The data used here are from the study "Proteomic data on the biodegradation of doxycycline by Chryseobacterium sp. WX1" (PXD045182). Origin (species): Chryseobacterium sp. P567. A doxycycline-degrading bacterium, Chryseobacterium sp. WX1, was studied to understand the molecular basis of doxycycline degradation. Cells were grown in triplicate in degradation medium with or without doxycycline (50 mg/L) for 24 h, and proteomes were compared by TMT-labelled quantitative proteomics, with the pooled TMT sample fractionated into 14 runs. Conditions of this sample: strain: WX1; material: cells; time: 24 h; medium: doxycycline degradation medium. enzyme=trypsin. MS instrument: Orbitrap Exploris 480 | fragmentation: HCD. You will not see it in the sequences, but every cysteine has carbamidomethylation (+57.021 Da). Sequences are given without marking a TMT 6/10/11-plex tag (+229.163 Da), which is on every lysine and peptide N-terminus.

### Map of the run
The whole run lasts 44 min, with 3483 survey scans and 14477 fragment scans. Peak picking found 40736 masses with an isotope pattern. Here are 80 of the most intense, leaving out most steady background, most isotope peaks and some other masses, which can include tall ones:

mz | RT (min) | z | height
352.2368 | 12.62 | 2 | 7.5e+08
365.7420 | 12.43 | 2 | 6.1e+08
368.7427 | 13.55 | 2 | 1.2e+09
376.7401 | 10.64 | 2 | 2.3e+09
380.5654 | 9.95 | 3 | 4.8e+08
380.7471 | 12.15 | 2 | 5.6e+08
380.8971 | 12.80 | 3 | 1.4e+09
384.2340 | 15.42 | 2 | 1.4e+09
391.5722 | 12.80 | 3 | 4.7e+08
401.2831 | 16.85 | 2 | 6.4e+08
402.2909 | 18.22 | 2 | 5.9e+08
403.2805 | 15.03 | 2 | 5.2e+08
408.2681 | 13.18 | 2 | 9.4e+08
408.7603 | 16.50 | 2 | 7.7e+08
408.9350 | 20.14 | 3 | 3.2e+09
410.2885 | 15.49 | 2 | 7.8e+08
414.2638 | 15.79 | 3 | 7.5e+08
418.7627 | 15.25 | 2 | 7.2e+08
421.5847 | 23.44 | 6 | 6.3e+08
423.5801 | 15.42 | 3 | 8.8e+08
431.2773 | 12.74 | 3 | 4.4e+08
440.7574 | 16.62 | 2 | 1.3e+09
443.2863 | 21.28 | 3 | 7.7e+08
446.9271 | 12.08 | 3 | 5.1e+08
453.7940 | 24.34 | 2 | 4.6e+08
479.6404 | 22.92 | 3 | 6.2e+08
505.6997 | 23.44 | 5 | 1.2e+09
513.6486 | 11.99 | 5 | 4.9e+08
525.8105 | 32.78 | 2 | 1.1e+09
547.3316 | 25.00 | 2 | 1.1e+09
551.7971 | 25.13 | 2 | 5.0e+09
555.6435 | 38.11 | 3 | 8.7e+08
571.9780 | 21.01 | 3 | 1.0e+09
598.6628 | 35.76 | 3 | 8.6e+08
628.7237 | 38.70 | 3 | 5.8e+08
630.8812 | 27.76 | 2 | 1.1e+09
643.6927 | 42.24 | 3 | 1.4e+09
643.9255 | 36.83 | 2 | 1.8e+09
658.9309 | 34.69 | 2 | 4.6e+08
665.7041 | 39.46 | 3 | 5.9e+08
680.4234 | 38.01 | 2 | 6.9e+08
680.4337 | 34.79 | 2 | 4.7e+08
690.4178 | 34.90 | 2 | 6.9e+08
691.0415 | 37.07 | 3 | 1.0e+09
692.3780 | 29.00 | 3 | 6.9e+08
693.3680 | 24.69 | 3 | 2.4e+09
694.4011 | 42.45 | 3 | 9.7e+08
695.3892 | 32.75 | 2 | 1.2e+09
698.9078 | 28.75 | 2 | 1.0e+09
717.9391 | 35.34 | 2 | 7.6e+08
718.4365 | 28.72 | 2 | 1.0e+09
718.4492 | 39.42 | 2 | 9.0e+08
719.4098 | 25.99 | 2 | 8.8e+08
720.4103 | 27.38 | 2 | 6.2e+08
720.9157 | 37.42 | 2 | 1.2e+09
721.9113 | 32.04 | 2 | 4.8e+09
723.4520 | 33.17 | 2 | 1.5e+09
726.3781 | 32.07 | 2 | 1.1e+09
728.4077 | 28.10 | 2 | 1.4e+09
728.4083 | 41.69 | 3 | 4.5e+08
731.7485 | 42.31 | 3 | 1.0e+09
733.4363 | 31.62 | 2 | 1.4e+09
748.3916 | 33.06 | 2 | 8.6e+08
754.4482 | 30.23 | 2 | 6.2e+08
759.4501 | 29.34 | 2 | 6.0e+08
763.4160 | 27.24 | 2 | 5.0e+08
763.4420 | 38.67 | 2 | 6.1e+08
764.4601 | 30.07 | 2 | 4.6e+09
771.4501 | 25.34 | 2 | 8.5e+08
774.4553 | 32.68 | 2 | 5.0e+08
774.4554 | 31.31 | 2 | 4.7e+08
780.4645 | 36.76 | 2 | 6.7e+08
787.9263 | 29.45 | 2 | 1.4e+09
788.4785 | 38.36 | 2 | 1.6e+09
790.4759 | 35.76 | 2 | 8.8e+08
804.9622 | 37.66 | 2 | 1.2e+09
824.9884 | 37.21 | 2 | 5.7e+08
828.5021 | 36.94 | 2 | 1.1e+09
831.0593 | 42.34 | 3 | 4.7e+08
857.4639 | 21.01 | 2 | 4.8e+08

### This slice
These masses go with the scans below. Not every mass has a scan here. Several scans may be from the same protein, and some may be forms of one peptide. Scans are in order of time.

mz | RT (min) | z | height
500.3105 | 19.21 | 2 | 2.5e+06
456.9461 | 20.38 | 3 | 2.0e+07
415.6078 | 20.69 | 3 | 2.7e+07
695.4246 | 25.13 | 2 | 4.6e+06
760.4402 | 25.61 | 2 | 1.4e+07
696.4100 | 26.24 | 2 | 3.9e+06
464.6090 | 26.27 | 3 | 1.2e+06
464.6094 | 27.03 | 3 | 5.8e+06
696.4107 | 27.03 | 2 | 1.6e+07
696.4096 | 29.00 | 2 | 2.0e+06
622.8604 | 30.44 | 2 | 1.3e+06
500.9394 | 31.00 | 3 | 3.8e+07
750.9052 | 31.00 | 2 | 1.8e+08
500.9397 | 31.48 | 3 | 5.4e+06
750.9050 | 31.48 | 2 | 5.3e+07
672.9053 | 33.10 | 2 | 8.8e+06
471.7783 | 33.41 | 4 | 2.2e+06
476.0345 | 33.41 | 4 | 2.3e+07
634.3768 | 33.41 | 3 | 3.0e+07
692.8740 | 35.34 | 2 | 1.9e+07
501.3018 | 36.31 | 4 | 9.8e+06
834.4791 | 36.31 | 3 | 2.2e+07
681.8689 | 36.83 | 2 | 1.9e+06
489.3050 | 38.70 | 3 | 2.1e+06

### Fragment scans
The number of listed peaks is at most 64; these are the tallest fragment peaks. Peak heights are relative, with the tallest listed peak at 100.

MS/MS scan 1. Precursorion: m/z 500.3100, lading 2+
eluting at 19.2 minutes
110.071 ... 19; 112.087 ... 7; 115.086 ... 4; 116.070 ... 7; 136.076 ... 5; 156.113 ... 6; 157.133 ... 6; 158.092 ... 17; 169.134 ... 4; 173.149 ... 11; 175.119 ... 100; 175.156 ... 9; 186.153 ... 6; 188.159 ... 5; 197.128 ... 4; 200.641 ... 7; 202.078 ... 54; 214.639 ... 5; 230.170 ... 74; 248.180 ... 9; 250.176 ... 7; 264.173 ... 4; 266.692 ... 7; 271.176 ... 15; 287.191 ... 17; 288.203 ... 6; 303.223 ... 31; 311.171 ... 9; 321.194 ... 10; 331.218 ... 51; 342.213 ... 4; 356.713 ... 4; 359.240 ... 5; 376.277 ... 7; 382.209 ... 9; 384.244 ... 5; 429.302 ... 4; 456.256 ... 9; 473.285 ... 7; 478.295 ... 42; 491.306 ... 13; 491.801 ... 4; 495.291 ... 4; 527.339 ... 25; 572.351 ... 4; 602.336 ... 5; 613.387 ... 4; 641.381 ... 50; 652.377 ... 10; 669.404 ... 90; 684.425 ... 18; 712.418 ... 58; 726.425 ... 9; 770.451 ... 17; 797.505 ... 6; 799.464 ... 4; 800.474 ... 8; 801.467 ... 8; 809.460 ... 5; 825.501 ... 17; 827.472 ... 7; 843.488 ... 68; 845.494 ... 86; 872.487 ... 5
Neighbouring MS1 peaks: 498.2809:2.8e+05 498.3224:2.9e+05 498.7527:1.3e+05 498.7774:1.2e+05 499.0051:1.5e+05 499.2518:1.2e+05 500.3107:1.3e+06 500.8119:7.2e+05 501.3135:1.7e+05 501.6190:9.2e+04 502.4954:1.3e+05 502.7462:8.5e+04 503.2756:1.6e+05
Fragment matches:
y1: 175.119
y2: 288.203
y3: 359.240
y4: 473.285
y5: 572.351
y6: 669.404
b1: 331.218
b3: 527.339
b4: 641.381
b5: 712.418
b6: 825.501
y1-17: 158.092
y2-17: 271.176
y3-17: 342.213
y4-17: 456.256
y6-17: 652.377
a1: 303.223
a4: 613.387
a5: 684.425
a6: 797.505
precursor-18^2+: 491.306
precursor-17^2+: 491.801
internal PV-28: 169.134
internal PV: 197.128
internal PVN: 311.171
internal PVNA: 382.209
internal PVNAL: 495.291
Imm-R-17: 112.087
whole tag: 230.170
Proposed sequence: TPVNALR
Assignment confidence: 0.99
Alternatives: none found
From: Secretion system C-terminal sorting domain-containing protein (AOB46_07415, A0A0N0ZXQ9, Chryseobacterium indologenes)

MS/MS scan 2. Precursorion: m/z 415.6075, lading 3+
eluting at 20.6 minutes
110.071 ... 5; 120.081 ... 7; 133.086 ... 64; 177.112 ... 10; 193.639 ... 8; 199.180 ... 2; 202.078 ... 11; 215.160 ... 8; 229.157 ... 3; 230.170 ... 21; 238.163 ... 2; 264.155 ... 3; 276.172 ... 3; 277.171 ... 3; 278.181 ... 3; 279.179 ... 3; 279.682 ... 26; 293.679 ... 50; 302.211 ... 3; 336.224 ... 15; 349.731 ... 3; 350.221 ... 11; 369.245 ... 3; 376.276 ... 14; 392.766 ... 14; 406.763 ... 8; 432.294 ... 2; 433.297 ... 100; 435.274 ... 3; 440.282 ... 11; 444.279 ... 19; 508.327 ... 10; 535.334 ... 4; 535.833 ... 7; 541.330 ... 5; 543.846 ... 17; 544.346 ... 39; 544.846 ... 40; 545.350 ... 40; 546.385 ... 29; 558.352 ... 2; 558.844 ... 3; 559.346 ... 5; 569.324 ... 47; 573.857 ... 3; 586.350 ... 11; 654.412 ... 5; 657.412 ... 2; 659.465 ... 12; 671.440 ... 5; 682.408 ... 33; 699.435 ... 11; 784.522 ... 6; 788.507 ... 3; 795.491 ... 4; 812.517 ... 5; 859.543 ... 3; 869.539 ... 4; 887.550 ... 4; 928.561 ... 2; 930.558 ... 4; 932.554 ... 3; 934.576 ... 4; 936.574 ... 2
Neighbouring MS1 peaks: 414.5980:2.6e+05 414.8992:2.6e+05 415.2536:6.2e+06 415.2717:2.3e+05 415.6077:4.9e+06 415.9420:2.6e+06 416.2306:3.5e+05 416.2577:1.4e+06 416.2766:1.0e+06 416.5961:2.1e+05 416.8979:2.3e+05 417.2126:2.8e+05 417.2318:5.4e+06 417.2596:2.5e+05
Fragment matches:
y1: 376.276
y3: 546.385
y4: 659.465
y6: 859.543
b1^2+: 193.639
b3: 586.350
b3^2+: 293.679
b4: 699.435
b4^2+: 350.221
b6: 869.539
b6^2+: 435.274
b3-17: 569.324
b4-17: 682.408
a3: 558.352
a4: 671.440
whole tag: 230.170
Proposed sequence: REALVAK
Assignment confidence: 0.70
Alternatives: RAELVAK 0.10
Two adjacent residues could be the other way round.
From: Small ribosomal subunit protein uS14 (rpsN, A0A0N0IVA5, Chryseobacterium indologenes), if the peptide is right

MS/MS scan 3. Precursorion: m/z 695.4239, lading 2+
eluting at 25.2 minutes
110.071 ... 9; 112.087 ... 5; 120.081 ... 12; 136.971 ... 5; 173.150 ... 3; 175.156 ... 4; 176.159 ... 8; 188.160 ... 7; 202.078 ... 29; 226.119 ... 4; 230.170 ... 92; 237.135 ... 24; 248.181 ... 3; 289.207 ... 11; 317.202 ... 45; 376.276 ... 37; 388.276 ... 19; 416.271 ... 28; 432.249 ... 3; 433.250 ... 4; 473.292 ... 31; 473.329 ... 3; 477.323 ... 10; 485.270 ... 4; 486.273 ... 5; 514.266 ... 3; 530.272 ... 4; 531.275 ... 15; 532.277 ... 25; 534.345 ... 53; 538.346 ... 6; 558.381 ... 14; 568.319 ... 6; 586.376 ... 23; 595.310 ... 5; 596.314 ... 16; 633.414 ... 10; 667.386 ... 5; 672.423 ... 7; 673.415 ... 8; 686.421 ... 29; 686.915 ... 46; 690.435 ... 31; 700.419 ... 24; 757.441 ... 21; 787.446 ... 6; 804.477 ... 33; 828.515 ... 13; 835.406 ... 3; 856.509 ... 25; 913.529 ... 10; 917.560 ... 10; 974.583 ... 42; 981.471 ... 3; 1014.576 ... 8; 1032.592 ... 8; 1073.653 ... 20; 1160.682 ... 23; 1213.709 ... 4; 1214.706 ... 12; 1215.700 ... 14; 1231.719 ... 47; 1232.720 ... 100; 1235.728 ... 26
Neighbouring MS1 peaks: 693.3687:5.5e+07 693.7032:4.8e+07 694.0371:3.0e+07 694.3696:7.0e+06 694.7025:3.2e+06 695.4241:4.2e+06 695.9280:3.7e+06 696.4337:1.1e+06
Fragment matches:
y1: 376.276
y2: 477.323
y3: 534.345
y4: 633.414
y5: 690.435
y6: 804.477
y7: 917.560
y8: 974.583
y9: 1073.653
b1: 317.202
b2: 416.271
b3: 473.292
b4: 586.376
b5: 700.419
b6: 757.441
b7: 856.509
b8: 913.529
b9: 1014.576
y5-18: 672.423
y6-17: 787.446
a1: 289.207
a2: 388.276
a4: 558.381
a7: 828.515
precursor-18^2+: 686.421
precursor-17^2+: 686.915
whole tag: 230.170
Proposed sequence: SVGLNGVGTK
Assignment confidence: 0.99
Alternatives: none found
From: DNA topoisomerase (ATP-hydrolyzing) (EG352_04955, A0A1Z3W1A5, Chryseobacterium indologenes)

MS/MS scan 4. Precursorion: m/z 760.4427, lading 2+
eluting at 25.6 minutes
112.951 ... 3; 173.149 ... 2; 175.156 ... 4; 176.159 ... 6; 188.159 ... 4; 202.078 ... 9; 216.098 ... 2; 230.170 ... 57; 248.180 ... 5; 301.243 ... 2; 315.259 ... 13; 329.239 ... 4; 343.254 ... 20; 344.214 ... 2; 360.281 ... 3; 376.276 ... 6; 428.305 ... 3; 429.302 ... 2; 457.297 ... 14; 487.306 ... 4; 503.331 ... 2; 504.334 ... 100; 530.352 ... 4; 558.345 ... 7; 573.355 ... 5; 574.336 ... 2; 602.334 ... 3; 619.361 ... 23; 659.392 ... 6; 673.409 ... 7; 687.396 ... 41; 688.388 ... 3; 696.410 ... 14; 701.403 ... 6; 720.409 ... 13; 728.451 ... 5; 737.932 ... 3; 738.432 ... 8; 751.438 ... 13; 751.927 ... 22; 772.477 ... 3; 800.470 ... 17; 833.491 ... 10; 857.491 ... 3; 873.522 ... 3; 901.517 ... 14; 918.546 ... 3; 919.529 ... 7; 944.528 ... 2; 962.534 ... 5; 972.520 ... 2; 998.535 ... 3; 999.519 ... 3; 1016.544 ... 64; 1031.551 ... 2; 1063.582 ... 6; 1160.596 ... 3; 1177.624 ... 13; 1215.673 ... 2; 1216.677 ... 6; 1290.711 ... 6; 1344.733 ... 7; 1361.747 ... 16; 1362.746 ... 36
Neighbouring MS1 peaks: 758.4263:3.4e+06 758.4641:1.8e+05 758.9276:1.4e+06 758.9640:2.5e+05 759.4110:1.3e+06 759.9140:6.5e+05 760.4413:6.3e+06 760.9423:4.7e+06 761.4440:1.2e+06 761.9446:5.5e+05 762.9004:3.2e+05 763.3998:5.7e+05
Fragment matches:
y2: 504.334
y3: 619.361
y4: 720.409
y5: 833.491
y6: 962.534
y7: 1063.582
y8: 1177.624
b1: 343.254
b2: 457.297
b3: 558.345
b5: 800.470
b6: 901.517
b7: 1016.544
y2-17: 487.306
y3-17: 602.334
y6-18: 944.528
y8-17: 1160.596
b7-18: 998.535
b7-17: 999.519
a1: 315.259
a2: 429.302
a3: 530.352
a5: 772.477
a6: 873.522
precursor-18^2+: 751.438
precursor-17^2+: 751.927
internal NT: 216.098
internal TN(deam)K: 574.336
whole tag: 230.170
Proposed sequence: LNTELTN(deam)KQ
Assignment confidence: 0.99
Alternatives: none found
From: Large ribosomal subunit protein uL29 (rpmC, A0A1N7MVM9, Chryseobacterium gambrini)

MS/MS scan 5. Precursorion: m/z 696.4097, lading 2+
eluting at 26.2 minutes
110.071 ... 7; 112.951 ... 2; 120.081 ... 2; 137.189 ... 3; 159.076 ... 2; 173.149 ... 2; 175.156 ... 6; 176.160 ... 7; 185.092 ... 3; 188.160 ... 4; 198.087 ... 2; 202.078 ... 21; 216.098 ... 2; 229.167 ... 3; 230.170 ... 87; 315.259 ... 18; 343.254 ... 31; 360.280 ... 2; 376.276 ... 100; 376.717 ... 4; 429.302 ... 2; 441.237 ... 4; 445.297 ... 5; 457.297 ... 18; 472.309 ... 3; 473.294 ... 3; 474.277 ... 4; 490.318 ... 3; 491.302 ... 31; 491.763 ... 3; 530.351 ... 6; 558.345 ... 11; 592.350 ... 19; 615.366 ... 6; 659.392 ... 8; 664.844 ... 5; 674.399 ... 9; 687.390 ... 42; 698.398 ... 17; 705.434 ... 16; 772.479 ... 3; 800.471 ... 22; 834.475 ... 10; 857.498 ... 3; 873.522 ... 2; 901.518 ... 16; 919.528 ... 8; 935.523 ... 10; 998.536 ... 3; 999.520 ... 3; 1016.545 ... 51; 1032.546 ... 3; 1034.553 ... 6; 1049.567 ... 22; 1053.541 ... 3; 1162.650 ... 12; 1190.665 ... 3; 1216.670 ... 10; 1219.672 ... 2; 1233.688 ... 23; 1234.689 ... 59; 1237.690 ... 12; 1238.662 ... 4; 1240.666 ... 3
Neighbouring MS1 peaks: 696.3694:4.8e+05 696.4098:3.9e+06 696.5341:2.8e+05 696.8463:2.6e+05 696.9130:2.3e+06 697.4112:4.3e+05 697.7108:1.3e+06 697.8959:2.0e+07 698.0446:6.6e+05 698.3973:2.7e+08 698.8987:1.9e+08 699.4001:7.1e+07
Relative to scan 4, the neutral mass is about 128.07 Da lighter. Shared peaks include scan 4's b1, b2, b3, b5, b6 and b7. Shifted by that mass: that scan's y2 to 376.276 (y1 here), y3 to 491.302 (y2 here), y4 to 592.350 (y3 here), y5 to 705.434 (y4 here), y6 to 834.475 (y5 here).
Fragment matches:
y1: 376.276
y2: 491.302
y3: 592.350
y4: 705.434
y5: 834.475
y6: 935.523
y7: 1049.567
b1: 343.254
b2: 457.297
b3: 558.345
b4: 687.390
b5: 800.471
b6: 901.518
b7: 1016.545
y2-18: 473.294
y2-17: 474.277
y7-17: 1032.546
b7-18: 998.536
b7-17: 999.520
a1: 315.259
a2: 429.302
a3: 530.351
a4: 659.392
a5: 772.479
a6: 873.522
internal NT-18: 198.087
internal NT: 216.098
whole tag: 230.170
Proposed sequence: LNTELTN(deam)K
Assignment confidence: 0.99
Alternatives: none found
From: Large ribosomal subunit protein uL29 (rpmC, A0A1N7MVM9, Chryseobacterium gambrini)

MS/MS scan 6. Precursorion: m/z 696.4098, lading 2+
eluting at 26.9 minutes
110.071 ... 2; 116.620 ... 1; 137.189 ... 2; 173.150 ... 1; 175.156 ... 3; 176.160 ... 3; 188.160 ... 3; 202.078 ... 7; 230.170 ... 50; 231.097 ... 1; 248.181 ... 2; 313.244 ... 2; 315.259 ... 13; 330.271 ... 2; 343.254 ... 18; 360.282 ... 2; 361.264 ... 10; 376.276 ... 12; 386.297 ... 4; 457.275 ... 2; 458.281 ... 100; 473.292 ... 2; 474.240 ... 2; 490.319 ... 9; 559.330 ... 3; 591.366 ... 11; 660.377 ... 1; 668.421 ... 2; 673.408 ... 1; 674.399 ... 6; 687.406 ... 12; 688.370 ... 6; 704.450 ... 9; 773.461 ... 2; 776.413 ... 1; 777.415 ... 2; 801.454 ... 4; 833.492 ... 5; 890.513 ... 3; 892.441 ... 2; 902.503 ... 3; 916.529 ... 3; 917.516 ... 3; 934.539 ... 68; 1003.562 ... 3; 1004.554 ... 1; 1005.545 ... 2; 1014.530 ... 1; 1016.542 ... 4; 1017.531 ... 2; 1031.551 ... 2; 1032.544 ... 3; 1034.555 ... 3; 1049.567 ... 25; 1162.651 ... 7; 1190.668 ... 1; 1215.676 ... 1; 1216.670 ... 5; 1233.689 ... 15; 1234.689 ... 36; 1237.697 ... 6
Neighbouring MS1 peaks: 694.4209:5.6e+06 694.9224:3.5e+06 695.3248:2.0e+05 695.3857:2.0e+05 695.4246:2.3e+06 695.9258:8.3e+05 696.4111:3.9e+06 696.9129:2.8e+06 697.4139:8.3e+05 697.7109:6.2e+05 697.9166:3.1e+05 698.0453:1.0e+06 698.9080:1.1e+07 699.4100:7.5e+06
The same precursor as scan 5. A modification may sit on another residue here, which would move the fragments between the two sites. Recurring here: scan 5's b1, b7, y1 and y7.
Fragment matches:
y1: 376.276
y2: 490.319
y3: 591.366
y4: 704.450
y5: 833.492
y6: 934.539
y7: 1049.567
b1: 343.254
b2: 458.281
b3: 559.330
b4: 688.370
b5: 801.454
b6: 902.503
b7: 1016.542
y2-17: 473.292
y6-18: 916.529
y6-17: 917.516
y7-18: 1031.551
y7-17: 1032.544
a1: 315.259
a4: 660.377
a5: 773.461
precursor-18^2+: 687.406
internal TE: 231.097
whole tag: 230.170
Proposed sequence: LN(deam)TELTNK
Assignment confidence: 0.99
Alternatives: none found
From: Large ribosomal subunit protein uL29 (rpmC, A0A1N7MVM9, Chryseobacterium gambrini)

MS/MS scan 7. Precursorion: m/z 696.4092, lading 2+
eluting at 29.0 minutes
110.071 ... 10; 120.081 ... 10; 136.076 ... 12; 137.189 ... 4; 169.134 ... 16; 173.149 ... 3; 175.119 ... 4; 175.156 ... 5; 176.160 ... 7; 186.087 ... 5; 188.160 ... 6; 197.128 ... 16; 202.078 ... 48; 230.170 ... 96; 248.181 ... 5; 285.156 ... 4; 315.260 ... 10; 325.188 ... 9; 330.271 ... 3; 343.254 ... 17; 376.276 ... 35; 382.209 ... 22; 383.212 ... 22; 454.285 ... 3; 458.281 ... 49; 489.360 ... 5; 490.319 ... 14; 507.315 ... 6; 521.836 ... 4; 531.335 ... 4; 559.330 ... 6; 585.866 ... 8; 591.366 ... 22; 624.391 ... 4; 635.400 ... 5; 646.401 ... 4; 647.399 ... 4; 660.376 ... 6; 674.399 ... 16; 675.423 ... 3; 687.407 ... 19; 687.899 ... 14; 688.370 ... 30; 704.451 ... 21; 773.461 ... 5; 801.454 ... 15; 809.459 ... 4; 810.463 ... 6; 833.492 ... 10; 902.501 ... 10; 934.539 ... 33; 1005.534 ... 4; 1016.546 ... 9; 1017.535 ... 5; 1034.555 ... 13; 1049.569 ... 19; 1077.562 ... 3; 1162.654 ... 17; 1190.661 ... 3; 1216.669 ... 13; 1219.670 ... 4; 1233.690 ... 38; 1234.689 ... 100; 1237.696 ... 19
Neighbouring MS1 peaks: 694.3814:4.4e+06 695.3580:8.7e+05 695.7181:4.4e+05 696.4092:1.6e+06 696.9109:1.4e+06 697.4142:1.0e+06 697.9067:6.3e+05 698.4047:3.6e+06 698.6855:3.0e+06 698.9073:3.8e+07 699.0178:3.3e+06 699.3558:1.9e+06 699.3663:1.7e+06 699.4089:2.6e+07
Same precursor as scan 5, but 3 min later. A modification may sit on another residue here, which would move the fragments between the two sites. Recurring here: scan 5's b1, b7, y1 and y7.
Fragment matches:
y1: 376.276
y2: 490.319
y3: 591.366
y4: 704.451
y5: 833.492
y6: 934.539
y7: 1049.569
b1: 343.254
b2: 458.281
b3: 559.330
b4: 688.370
b5: 801.454
b6: 902.501
b7: 1016.546
a1: 315.260
a3: 531.335
a4: 660.376
a5: 773.461
precursor-18^2+: 687.407
precursor-17^2+: 687.899
whole tag: 230.170
Proposed sequence: LN(deam)TELTNK
Assignment confidence: 0.99
Alternatives: none found
From: Large ribosomal subunit protein uL29 (rpmC, A0A1N7MVM9, Chryseobacterium gambrini)

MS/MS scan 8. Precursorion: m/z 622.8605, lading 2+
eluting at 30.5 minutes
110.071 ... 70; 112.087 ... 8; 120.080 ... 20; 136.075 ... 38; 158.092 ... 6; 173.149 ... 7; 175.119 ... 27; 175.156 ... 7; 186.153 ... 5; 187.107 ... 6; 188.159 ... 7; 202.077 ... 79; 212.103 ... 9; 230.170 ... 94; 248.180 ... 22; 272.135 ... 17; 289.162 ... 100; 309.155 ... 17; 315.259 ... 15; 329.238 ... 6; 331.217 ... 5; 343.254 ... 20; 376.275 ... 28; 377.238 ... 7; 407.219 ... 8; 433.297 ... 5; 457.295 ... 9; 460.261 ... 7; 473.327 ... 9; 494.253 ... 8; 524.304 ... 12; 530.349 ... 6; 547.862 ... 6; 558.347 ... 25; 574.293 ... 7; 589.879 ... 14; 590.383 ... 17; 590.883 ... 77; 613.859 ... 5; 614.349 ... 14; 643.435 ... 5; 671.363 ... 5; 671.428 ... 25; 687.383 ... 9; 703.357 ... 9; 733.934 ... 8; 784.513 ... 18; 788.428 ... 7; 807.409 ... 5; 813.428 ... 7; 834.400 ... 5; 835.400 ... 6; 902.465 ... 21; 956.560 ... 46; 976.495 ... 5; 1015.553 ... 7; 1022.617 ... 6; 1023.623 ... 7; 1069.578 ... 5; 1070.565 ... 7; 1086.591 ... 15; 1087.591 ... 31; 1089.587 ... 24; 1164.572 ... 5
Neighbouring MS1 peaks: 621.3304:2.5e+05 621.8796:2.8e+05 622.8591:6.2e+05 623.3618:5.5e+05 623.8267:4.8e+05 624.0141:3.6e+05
Fragment matches:
y1: 175.119
y2: 289.162
y5: 574.293
y6: 687.383
y7: 788.428
y8: 902.465
b1: 343.254
b2: 457.295
b3: 558.347
b4: 671.428
b5: 784.513
b7: 956.560
y1-17: 158.092
y2-17: 272.135
a1: 315.259
a3: 530.349
a4: 643.435
precursor-18^2+: 613.859
precursor-17^2+: 614.349
Imm-R-17: 112.087
whole tag: 230.170
Proposed sequence: INTILGDNR
Assignment confidence: 0.99
Alternatives: none found
From: Bestrophin (EU348_18810, A0A411DRY5, Chryseobacterium indologenes)

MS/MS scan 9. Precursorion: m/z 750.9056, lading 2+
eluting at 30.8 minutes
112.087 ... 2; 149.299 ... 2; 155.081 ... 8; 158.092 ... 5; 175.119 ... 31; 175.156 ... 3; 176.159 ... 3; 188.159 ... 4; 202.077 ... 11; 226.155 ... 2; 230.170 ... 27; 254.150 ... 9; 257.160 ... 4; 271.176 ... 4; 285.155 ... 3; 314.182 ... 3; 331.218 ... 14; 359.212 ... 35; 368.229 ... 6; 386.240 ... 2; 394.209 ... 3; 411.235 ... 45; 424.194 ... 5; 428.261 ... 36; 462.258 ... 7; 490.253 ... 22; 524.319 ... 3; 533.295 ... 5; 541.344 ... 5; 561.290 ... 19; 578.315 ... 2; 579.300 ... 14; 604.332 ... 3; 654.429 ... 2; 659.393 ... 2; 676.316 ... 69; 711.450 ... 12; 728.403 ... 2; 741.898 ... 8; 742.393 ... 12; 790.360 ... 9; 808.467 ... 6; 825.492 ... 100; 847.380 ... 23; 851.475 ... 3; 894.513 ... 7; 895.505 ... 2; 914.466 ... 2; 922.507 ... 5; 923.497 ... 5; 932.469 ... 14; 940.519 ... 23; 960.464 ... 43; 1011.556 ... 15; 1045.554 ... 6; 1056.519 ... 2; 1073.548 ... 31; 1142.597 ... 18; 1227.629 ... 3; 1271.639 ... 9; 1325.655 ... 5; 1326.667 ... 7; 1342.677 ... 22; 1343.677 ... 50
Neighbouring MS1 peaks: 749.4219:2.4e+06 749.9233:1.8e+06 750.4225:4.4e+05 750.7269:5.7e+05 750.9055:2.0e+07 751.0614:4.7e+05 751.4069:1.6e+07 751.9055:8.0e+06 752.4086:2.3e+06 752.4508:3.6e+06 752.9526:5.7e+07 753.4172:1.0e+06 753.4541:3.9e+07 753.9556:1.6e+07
Fragment matches:
y1: 175.119
y4: 428.261
y5: 541.344
y6: 654.429
y7: 711.450
y8: 825.492
y9: 940.519
y10: 1011.556
y11: 1142.597
b1: 359.212
b2: 490.253
b3: 561.290
b4: 676.316
b5: 790.360
b6: 847.380
b7: 960.464
b8: 1073.548
b10: 1227.629
y1-17: 158.092
y2-17: 257.160
y3-17: 314.182
y4-17: 411.235
y5-17: 524.319
y8-17: 808.467
y9-17: 923.497
b8-17: 1056.519
a1: 331.218
a2: 462.258
a3: 533.295
a7: 932.469
a8: 1045.554
precursor-18^2+: 741.898
precursor-17^2+: 742.393
internal PG: 155.081
internal PGV: 254.150
internal NGL: 285.155
Imm-R-17: 112.087
whole tag: 230.170
Proposed sequence: EMAN(deam)NGLIPGVR
Assignment confidence: 0.99
Alternatives: none found
From: Small ribosomal subunit protein uS14 (rpsN, A0A0N0IVA5, Chryseobacterium indologenes)

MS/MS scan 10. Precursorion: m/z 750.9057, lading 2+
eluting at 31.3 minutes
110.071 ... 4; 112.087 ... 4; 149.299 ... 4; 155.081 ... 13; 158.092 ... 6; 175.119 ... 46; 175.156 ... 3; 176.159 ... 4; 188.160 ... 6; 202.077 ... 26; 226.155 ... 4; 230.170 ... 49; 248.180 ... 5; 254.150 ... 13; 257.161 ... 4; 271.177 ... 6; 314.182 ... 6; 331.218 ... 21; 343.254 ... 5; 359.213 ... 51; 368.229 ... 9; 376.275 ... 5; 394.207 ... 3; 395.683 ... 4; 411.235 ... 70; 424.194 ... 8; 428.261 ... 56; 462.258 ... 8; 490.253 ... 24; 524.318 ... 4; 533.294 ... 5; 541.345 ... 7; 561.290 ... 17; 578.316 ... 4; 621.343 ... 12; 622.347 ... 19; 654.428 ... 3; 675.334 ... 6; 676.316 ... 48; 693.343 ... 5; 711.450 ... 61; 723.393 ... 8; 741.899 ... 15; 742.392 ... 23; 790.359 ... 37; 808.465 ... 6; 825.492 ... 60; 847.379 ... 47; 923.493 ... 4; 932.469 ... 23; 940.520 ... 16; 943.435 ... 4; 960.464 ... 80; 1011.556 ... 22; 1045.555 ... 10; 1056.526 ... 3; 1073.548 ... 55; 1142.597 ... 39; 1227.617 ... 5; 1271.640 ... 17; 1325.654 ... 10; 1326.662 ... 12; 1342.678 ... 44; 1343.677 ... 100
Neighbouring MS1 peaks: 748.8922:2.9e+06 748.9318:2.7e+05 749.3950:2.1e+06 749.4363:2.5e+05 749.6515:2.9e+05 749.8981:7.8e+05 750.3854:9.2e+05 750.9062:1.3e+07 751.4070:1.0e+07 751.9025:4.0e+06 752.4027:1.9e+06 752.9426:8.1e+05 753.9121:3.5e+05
The same precursor as scan 9. The peaks in common include scan 9's y4, y5, y6, y7, y8, y9, y10 and y11.
Fragment matches:
y1: 175.119
y4: 428.261
y5: 541.345
y6: 654.428
y7: 711.450
y8: 825.492
y9: 940.520
y10: 1011.556
y11: 1142.597
b1: 359.213
b2: 490.253
b3: 561.290
b4: 676.316
b5: 790.359
b6: 847.379
b7: 960.464
b8: 1073.548
b10: 1227.617
y1-17: 158.092
y2-17: 257.161
y3-17: 314.182
y4-17: 411.235
y5-17: 524.318
y8-17: 808.465
y9-17: 923.493
b7-17: 943.435
b8-17: 1056.526
a1: 331.218
a2: 462.258
a3: 533.294
a7: 932.469
a8: 1045.555
precursor-18^2+: 741.899
precursor-17^2+: 742.392
internal PG: 155.081
internal PGV: 254.150
Imm-R-17: 112.087
whole tag: 230.170
Proposed sequence: EMAN(deam)NGLIPGVR
Assignment confidence: 0.95
Alternatives: none found
From: Small ribosomal subunit protein uS14 (rpsN, A0A0N0IVA5, Chryseobacterium indologenes)

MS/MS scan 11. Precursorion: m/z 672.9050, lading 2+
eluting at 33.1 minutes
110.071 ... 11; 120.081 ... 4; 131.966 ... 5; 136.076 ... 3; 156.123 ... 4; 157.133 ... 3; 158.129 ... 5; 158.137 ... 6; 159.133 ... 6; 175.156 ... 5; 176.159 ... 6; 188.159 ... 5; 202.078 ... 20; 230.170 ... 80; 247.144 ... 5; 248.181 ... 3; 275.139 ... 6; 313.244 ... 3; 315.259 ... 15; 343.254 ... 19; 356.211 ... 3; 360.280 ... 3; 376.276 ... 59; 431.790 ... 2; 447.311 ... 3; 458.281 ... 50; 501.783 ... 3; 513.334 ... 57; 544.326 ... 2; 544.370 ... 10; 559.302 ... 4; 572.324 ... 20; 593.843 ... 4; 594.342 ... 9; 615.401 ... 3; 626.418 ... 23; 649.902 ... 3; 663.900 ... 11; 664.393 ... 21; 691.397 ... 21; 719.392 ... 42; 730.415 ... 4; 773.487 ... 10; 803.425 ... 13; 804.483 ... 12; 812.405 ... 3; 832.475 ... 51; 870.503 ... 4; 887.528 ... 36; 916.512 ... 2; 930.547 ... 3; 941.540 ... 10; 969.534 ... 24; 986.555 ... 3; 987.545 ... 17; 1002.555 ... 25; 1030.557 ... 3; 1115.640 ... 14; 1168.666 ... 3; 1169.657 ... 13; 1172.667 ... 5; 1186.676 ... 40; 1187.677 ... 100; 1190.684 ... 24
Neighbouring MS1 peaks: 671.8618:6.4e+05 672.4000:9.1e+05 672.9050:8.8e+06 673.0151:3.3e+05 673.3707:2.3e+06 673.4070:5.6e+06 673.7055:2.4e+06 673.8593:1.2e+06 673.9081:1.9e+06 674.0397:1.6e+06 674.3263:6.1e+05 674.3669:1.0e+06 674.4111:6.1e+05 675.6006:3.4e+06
Fragment matches:
y1: 376.276
y2: 513.334
y3: 626.418
y4: 773.487
y5: 887.528
y6: 1002.555
y6^2+: 501.783
b1: 343.254
b2: 458.281
b3: 572.324
b4: 719.392
b5: 832.475
b6: 969.534
y5-17: 870.503
a1: 315.259
a3: 544.326
a4: 691.397
a5: 804.483
a6: 941.540
precursor-18^2+: 663.900
precursor-17^2+: 664.393
Imm-H: 110.071
Imm-F: 120.081
whole tag: 230.170
Proposed sequence: LDNFLHK
Assignment confidence: 0.99
Alternatives: none found
From: DNA topoisomerase (ATP-hydrolyzing) (EG352_04955, A0A1Z3W1A5, Chryseobacterium indologenes)

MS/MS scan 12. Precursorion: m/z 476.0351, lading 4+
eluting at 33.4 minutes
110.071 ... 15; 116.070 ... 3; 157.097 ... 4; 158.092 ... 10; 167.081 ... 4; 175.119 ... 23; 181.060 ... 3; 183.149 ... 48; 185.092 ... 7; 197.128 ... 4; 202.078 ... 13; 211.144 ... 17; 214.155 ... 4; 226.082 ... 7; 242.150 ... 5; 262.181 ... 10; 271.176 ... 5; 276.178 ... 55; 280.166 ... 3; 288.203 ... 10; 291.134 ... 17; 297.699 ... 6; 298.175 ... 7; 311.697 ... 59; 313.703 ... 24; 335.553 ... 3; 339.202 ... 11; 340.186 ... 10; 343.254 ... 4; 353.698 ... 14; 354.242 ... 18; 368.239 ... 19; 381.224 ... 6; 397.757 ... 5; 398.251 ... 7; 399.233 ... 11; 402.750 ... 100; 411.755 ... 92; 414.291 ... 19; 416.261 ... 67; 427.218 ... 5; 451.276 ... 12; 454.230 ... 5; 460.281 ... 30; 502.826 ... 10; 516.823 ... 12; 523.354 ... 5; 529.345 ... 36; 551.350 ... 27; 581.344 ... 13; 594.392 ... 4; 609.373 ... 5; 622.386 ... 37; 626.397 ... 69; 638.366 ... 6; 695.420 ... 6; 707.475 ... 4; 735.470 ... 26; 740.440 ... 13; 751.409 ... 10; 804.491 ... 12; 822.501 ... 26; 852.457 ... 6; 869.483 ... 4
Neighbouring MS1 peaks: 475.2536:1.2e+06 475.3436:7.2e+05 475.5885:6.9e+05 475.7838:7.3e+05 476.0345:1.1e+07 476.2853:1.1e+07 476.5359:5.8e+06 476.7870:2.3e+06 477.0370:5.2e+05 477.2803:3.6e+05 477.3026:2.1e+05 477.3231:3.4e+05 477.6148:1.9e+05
Fragment matches:
y1: 175.119
y2: 288.203
y3: 416.261
y4: 529.345
y5: 626.397
y5^2+: 313.703
y6: 740.440
y7: 869.483
b1: 343.254
b2: 414.291
b3: 551.350
b3^2+: 276.178
b4: 622.386
b4^2+: 311.697
b5: 735.470
b5^2+: 368.239
b6: 822.501
b6^2+: 411.755
b7^2+: 460.281
b8^2+: 516.823
b9^2+: 581.344
b10^2+: 638.366
y1-17: 158.092
y2-17: 271.176
y3-18: 398.251
y3-17: 399.233
y5-17: 609.373
y7-17: 852.457
b6-18: 804.491
b6-18^2+: 402.750
b7-18^2+: 451.276
a3: 523.354
a4: 594.392
a5: 707.475
internal SP-28: 157.097
internal SP-18: 167.081
internal PI-28: 183.149
internal SP: 185.092
internal PI: 211.144
internal IQ-28: 214.155
internal IQ: 242.150
internal ISP-18: 280.166
internal ISP: 298.175
internal PIQ: 339.202
internal PIE: 340.186
internal SPIE: 427.218
internal PIEN: 454.230
Imm-H: 110.071
Proposed sequence: LAHAISPIENPIQIR
Assignment confidence: 0.99
Alternatives: none found
From: Large ribosomal subunit protein uL29 (rpmC, A0A1N7MVM9, Chryseobacterium gambrini)

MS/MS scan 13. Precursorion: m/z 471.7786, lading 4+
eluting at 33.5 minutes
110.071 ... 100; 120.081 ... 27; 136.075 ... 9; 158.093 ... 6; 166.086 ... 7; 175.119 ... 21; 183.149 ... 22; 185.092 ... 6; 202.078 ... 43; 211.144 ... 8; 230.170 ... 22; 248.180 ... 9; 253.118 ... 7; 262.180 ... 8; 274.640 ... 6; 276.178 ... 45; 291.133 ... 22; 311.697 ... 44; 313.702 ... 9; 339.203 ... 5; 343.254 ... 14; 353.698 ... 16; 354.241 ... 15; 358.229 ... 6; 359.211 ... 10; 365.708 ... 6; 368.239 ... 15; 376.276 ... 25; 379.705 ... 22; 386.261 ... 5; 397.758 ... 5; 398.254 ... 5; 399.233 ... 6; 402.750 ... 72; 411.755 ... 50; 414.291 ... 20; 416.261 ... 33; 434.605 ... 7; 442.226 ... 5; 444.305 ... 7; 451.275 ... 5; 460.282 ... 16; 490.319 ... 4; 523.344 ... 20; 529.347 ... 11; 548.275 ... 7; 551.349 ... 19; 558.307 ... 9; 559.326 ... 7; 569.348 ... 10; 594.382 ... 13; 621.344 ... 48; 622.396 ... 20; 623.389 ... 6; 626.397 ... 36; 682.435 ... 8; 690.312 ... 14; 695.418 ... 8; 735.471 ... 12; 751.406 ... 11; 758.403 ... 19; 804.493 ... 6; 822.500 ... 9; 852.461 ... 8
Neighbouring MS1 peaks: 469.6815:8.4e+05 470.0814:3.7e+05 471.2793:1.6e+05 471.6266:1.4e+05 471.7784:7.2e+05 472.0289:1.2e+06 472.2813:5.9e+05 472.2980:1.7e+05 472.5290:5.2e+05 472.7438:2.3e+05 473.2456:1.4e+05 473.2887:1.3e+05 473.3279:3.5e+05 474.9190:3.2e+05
Relative to scan 12, the neutral mass is about 17.03 Da lighter. Recurring here: that scan's b6, b6^2+, b7^2+, y1, y3, y4, y5 and y5^2+. Shifted by that mass: scan 12's y7 to 852.461.
Fragment matches:
y1: 175.119
y3: 416.261
y4: 529.347
y5: 626.397
y5^2+: 313.702
y7: 852.461
b1: 343.254
b2: 414.291
b3: 551.349
b3^2+: 276.178
b4^2+: 311.697
b5: 735.471
b5^2+: 368.239
b6: 822.500
b6^2+: 411.755
b7^2+: 460.282
y1-17: 158.093
y3-18: 398.254
y3-17: 399.233
y6-17^2+: 353.698
b6-18: 804.493
b6-18^2+: 402.750
b7-18^2+: 451.275
b10-17^2+: 621.344
internal PI-28: 183.149
internal SP: 185.092
internal PI: 211.144
internal PIQ: 339.203
Imm-H: 110.071
whole tag: 230.170
Proposed sequence: LAHAISPIEN(-nh3)PIQIR
Assignment confidence: 0.70
Alternatives: none found
From: Large ribosomal subunit protein uL29 (rpmC, A0A1N7MVM9, Chryseobacterium gambrini), if the peptide is right

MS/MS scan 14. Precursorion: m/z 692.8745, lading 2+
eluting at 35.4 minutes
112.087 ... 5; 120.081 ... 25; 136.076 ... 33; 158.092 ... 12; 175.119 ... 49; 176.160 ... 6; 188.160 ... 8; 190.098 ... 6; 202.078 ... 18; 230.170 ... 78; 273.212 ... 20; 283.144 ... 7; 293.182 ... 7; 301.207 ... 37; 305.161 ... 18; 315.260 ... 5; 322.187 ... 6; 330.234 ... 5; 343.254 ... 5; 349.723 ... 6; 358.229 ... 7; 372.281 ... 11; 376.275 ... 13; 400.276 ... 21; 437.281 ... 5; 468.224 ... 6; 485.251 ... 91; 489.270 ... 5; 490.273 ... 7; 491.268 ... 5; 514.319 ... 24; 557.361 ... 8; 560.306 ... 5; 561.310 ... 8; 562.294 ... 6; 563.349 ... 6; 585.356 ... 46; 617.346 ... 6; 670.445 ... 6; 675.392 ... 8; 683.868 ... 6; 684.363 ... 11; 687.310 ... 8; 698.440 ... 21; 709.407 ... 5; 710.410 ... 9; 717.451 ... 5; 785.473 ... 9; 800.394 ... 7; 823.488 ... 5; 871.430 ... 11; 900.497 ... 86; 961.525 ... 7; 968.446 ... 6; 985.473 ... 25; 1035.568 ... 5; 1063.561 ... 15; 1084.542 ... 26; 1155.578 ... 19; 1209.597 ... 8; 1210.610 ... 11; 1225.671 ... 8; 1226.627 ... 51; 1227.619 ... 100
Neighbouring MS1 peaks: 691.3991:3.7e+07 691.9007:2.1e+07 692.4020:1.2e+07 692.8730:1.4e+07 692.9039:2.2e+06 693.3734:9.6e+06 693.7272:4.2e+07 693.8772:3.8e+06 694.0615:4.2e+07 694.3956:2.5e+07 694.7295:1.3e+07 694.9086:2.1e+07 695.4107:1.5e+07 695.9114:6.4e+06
Fragment matches:
y1: 175.119
y2: 322.187
y3: 485.251
y5: 687.310
y6: 800.394
y7: 871.430
y8: 985.473
y9: 1084.542
b1: 301.207
b2: 400.276
b3: 514.319
b4: 585.356
b5: 698.440
b6: 785.473
b7: 900.497
b8: 1063.561
y1-17: 158.092
y2-17: 305.161
y3-17: 468.224
y8-17: 968.446
a1: 273.212
a2: 372.281
a4: 557.361
a5: 670.445
a8: 1035.568
precursor-18^2+: 683.868
precursor-17^2+: 684.363
Imm-R-17: 112.087
Imm-F: 120.081
Imm-Y: 136.076
whole tag: 230.170
Proposed sequence: AVNALSDYFR
Assignment confidence: 0.99
Alternatives: none found
From: DNA topoisomerase (ATP-hydrolyzing) (EG352_04955, A0A1Z3W1A5, Chryseobacterium indologenes)

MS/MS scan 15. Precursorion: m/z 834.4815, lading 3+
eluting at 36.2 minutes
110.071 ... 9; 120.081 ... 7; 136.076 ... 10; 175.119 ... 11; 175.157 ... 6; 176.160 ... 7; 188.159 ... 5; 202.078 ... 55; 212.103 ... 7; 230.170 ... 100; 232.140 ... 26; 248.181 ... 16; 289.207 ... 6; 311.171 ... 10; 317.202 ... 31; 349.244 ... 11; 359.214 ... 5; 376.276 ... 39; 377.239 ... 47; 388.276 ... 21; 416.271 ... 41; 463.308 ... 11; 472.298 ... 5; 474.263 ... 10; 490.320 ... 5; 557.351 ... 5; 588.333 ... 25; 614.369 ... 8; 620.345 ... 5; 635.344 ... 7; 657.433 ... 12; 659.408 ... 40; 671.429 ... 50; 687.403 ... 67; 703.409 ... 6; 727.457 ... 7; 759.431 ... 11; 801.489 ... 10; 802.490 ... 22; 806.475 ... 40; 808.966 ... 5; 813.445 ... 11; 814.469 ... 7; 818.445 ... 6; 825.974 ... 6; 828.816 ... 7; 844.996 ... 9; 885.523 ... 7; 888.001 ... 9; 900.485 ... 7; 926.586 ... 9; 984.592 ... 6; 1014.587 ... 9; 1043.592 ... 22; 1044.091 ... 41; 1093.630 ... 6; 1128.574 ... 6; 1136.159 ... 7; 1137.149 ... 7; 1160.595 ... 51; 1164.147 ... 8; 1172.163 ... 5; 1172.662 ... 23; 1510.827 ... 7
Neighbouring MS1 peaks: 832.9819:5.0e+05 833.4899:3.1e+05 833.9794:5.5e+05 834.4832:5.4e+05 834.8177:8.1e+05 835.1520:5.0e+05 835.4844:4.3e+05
Fragment matches:
y1: 175.119
y2: 232.140
y4: 474.263
y7: 813.445
y8: 900.485
y10: 1160.595
y11^2+: 759.431
y12^2+: 808.966
y14^2+: 888.001
y17^2+: 1043.592
b1: 317.202
b2: 416.271
b4: 614.369
b5: 727.457
b7: 885.523
b8: 984.592
b9^2+: 671.429
b11^2+: 801.489
b12^2+: 844.996
b15^2+: 1014.587
a1: 289.207
a2: 388.276
precursor-17^3+: 828.816
Imm-Y: 136.076
whole tag: 230.170
y17^2+ M+1: 1044.091
Proposed sequence: SVPTISAVKPYSPLELEGR
Assignment confidence: 0.99
Alternatives: none found
From: cytochrome-c oxidase (ccoN, A0A411DP13, Chryseobacterium indologenes)

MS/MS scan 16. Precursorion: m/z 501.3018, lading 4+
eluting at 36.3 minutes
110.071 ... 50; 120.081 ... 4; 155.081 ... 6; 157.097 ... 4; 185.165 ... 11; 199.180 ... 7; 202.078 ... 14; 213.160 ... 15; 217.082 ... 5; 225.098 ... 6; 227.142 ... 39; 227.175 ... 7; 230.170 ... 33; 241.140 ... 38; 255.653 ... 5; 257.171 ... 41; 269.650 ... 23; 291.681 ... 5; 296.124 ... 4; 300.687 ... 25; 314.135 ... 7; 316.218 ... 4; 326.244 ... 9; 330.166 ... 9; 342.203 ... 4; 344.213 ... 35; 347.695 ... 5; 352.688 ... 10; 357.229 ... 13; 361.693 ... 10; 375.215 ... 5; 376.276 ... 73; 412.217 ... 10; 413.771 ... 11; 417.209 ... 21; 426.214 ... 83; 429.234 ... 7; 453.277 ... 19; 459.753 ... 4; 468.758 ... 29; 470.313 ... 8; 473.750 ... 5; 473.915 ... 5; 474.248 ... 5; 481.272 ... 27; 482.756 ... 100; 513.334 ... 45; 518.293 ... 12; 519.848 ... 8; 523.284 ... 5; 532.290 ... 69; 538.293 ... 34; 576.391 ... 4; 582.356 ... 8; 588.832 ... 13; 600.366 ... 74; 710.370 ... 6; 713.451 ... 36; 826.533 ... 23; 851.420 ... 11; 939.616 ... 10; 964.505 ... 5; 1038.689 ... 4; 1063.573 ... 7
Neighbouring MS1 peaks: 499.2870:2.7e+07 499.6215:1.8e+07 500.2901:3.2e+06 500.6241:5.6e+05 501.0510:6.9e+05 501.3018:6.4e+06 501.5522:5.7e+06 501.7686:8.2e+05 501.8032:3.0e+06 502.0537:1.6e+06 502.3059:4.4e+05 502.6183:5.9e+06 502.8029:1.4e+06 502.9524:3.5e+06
Fragment matches:
y1: 376.276
y2: 513.334
y2^2+: 257.171
y3: 600.366
y3^2+: 300.687
y4: 713.451
y4^2+: 357.229
y5: 826.533
y5^2+: 413.771
y6: 939.616
y6^2+: 470.313
y7: 1038.689
y7^2+: 519.848
y8^2+: 576.391
b1: 344.213
b2: 481.272
b2^2+: 241.140
b3: 538.293
b3^2+: 269.650
b5^2+: 361.693
b6: 851.420
b6^2+: 426.214
b7: 964.505
b7^2+: 482.756
b8: 1063.573
b8^2+: 532.290
b9^2+: 588.832
y3-18: 582.356
y3-18^2+: 291.681
b5-18^2+: 352.688
b6-18^2+: 417.209
b7-18^2+: 473.750
b8-18^2+: 523.284
a1: 316.218
a2: 453.277
internal GP: 155.081
internal IV-28: 185.165
internal IL-28: 199.180
internal IV: 213.160
internal SE: 217.082
internal SH: 225.098
internal IL: 227.175
internal PSE-18: 296.124
internal PSE: 314.135
internal IVI: 326.244
internal SEI: 330.166
internal EIV: 342.203
internal SEIV: 429.234
Imm-H: 110.071
whole tag: 230.170
b7-18^2+ M+1: 474.248
Proposed sequence: NHGPSEIVILLSHK
Assignment confidence: 0.99
Alternatives: none found
From: Bestrophin (EU348_18810, A0A411DRY5, Chryseobacterium indologenes)

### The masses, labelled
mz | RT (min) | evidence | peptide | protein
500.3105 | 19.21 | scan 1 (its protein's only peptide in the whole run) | TPVNALR | Secretion system C-terminal sorting domain-containing protein (A0A0N0ZXQ9) (rests on one peptide)
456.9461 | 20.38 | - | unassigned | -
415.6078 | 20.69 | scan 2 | REALVAK (uncertain) | rpsN, if the peptide is right
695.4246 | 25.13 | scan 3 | SVGLNGVGTK | DNA topoisomerase (ATP-hydrolyzing) (A0A1Z3W1A5)
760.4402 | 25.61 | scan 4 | LNTELTN(deam)KQ | rpmC
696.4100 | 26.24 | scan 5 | LNTELTN(deam)K | rpmC
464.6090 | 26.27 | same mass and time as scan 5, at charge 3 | LNTELTN(deam)K | rpmC
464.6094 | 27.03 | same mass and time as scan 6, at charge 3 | LN(deam)TELTNK | rpmC
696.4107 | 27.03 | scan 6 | LN(deam)TELTNK | rpmC
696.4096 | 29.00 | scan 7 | LN(deam)TELTNK | rpmC
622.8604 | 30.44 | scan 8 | INTILGDNR | Bestrophin (A0A411DRY5)
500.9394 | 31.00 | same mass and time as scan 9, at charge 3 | EMAN(deam)NGLIPGVR | rpsN
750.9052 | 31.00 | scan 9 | EMAN(deam)NGLIPGVR | rpsN
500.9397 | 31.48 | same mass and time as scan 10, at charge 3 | EMAN(deam)NGLIPGVR | rpsN
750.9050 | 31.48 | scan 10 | EMAN(deam)NGLIPGVR | rpsN
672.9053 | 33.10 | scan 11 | LDNFLHK | DNA topoisomerase (ATP-hydrolyzing) (A0A1Z3W1A5)
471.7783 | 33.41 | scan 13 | LAHAISPIEN(-nh3)PIQIR (uncertain) | rpmC, if the peptide is right
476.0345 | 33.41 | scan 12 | LAHAISPIENPIQIR | rpmC
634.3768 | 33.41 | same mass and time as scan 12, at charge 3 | LAHAISPIENPIQIR | rpmC
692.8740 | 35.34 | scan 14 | AVNALSDYFR | DNA topoisomerase (ATP-hydrolyzing) (A0A1Z3W1A5)
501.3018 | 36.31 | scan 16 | NHGPSEIVILLSHK | Bestrophin (A0A411DRY5)
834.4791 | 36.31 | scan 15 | SVPTISAVKPYSPLELEGR | ccoN
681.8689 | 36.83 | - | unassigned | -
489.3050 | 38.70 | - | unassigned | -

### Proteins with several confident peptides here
- Scans 3, 11 and 14: 3 peptides of DNA topoisomerase (ATP-hydrolyzing) (EG352_04955, A0A1Z3W1A5, Chryseobacterium indologenes). These scans cover residues 111-130 and 342-348 of its 628 residues.
- Scans 4, 5, 6, 7 and 12: 3 peptides of Large ribosomal subunit protein uL29 (rpmC, A0A1N7MVM9, Chryseobacterium gambrini). These scans cover residues 30-44 and 53-61 of its 61 residues. Scan 13 may belong here too.
- Scans 8 and 16: 2 peptides of Bestrophin (EU348_18810, A0A411DRY5, Chryseobacterium indologenes). These scans cover residues 105-113 and 156-169 of its 292 residues.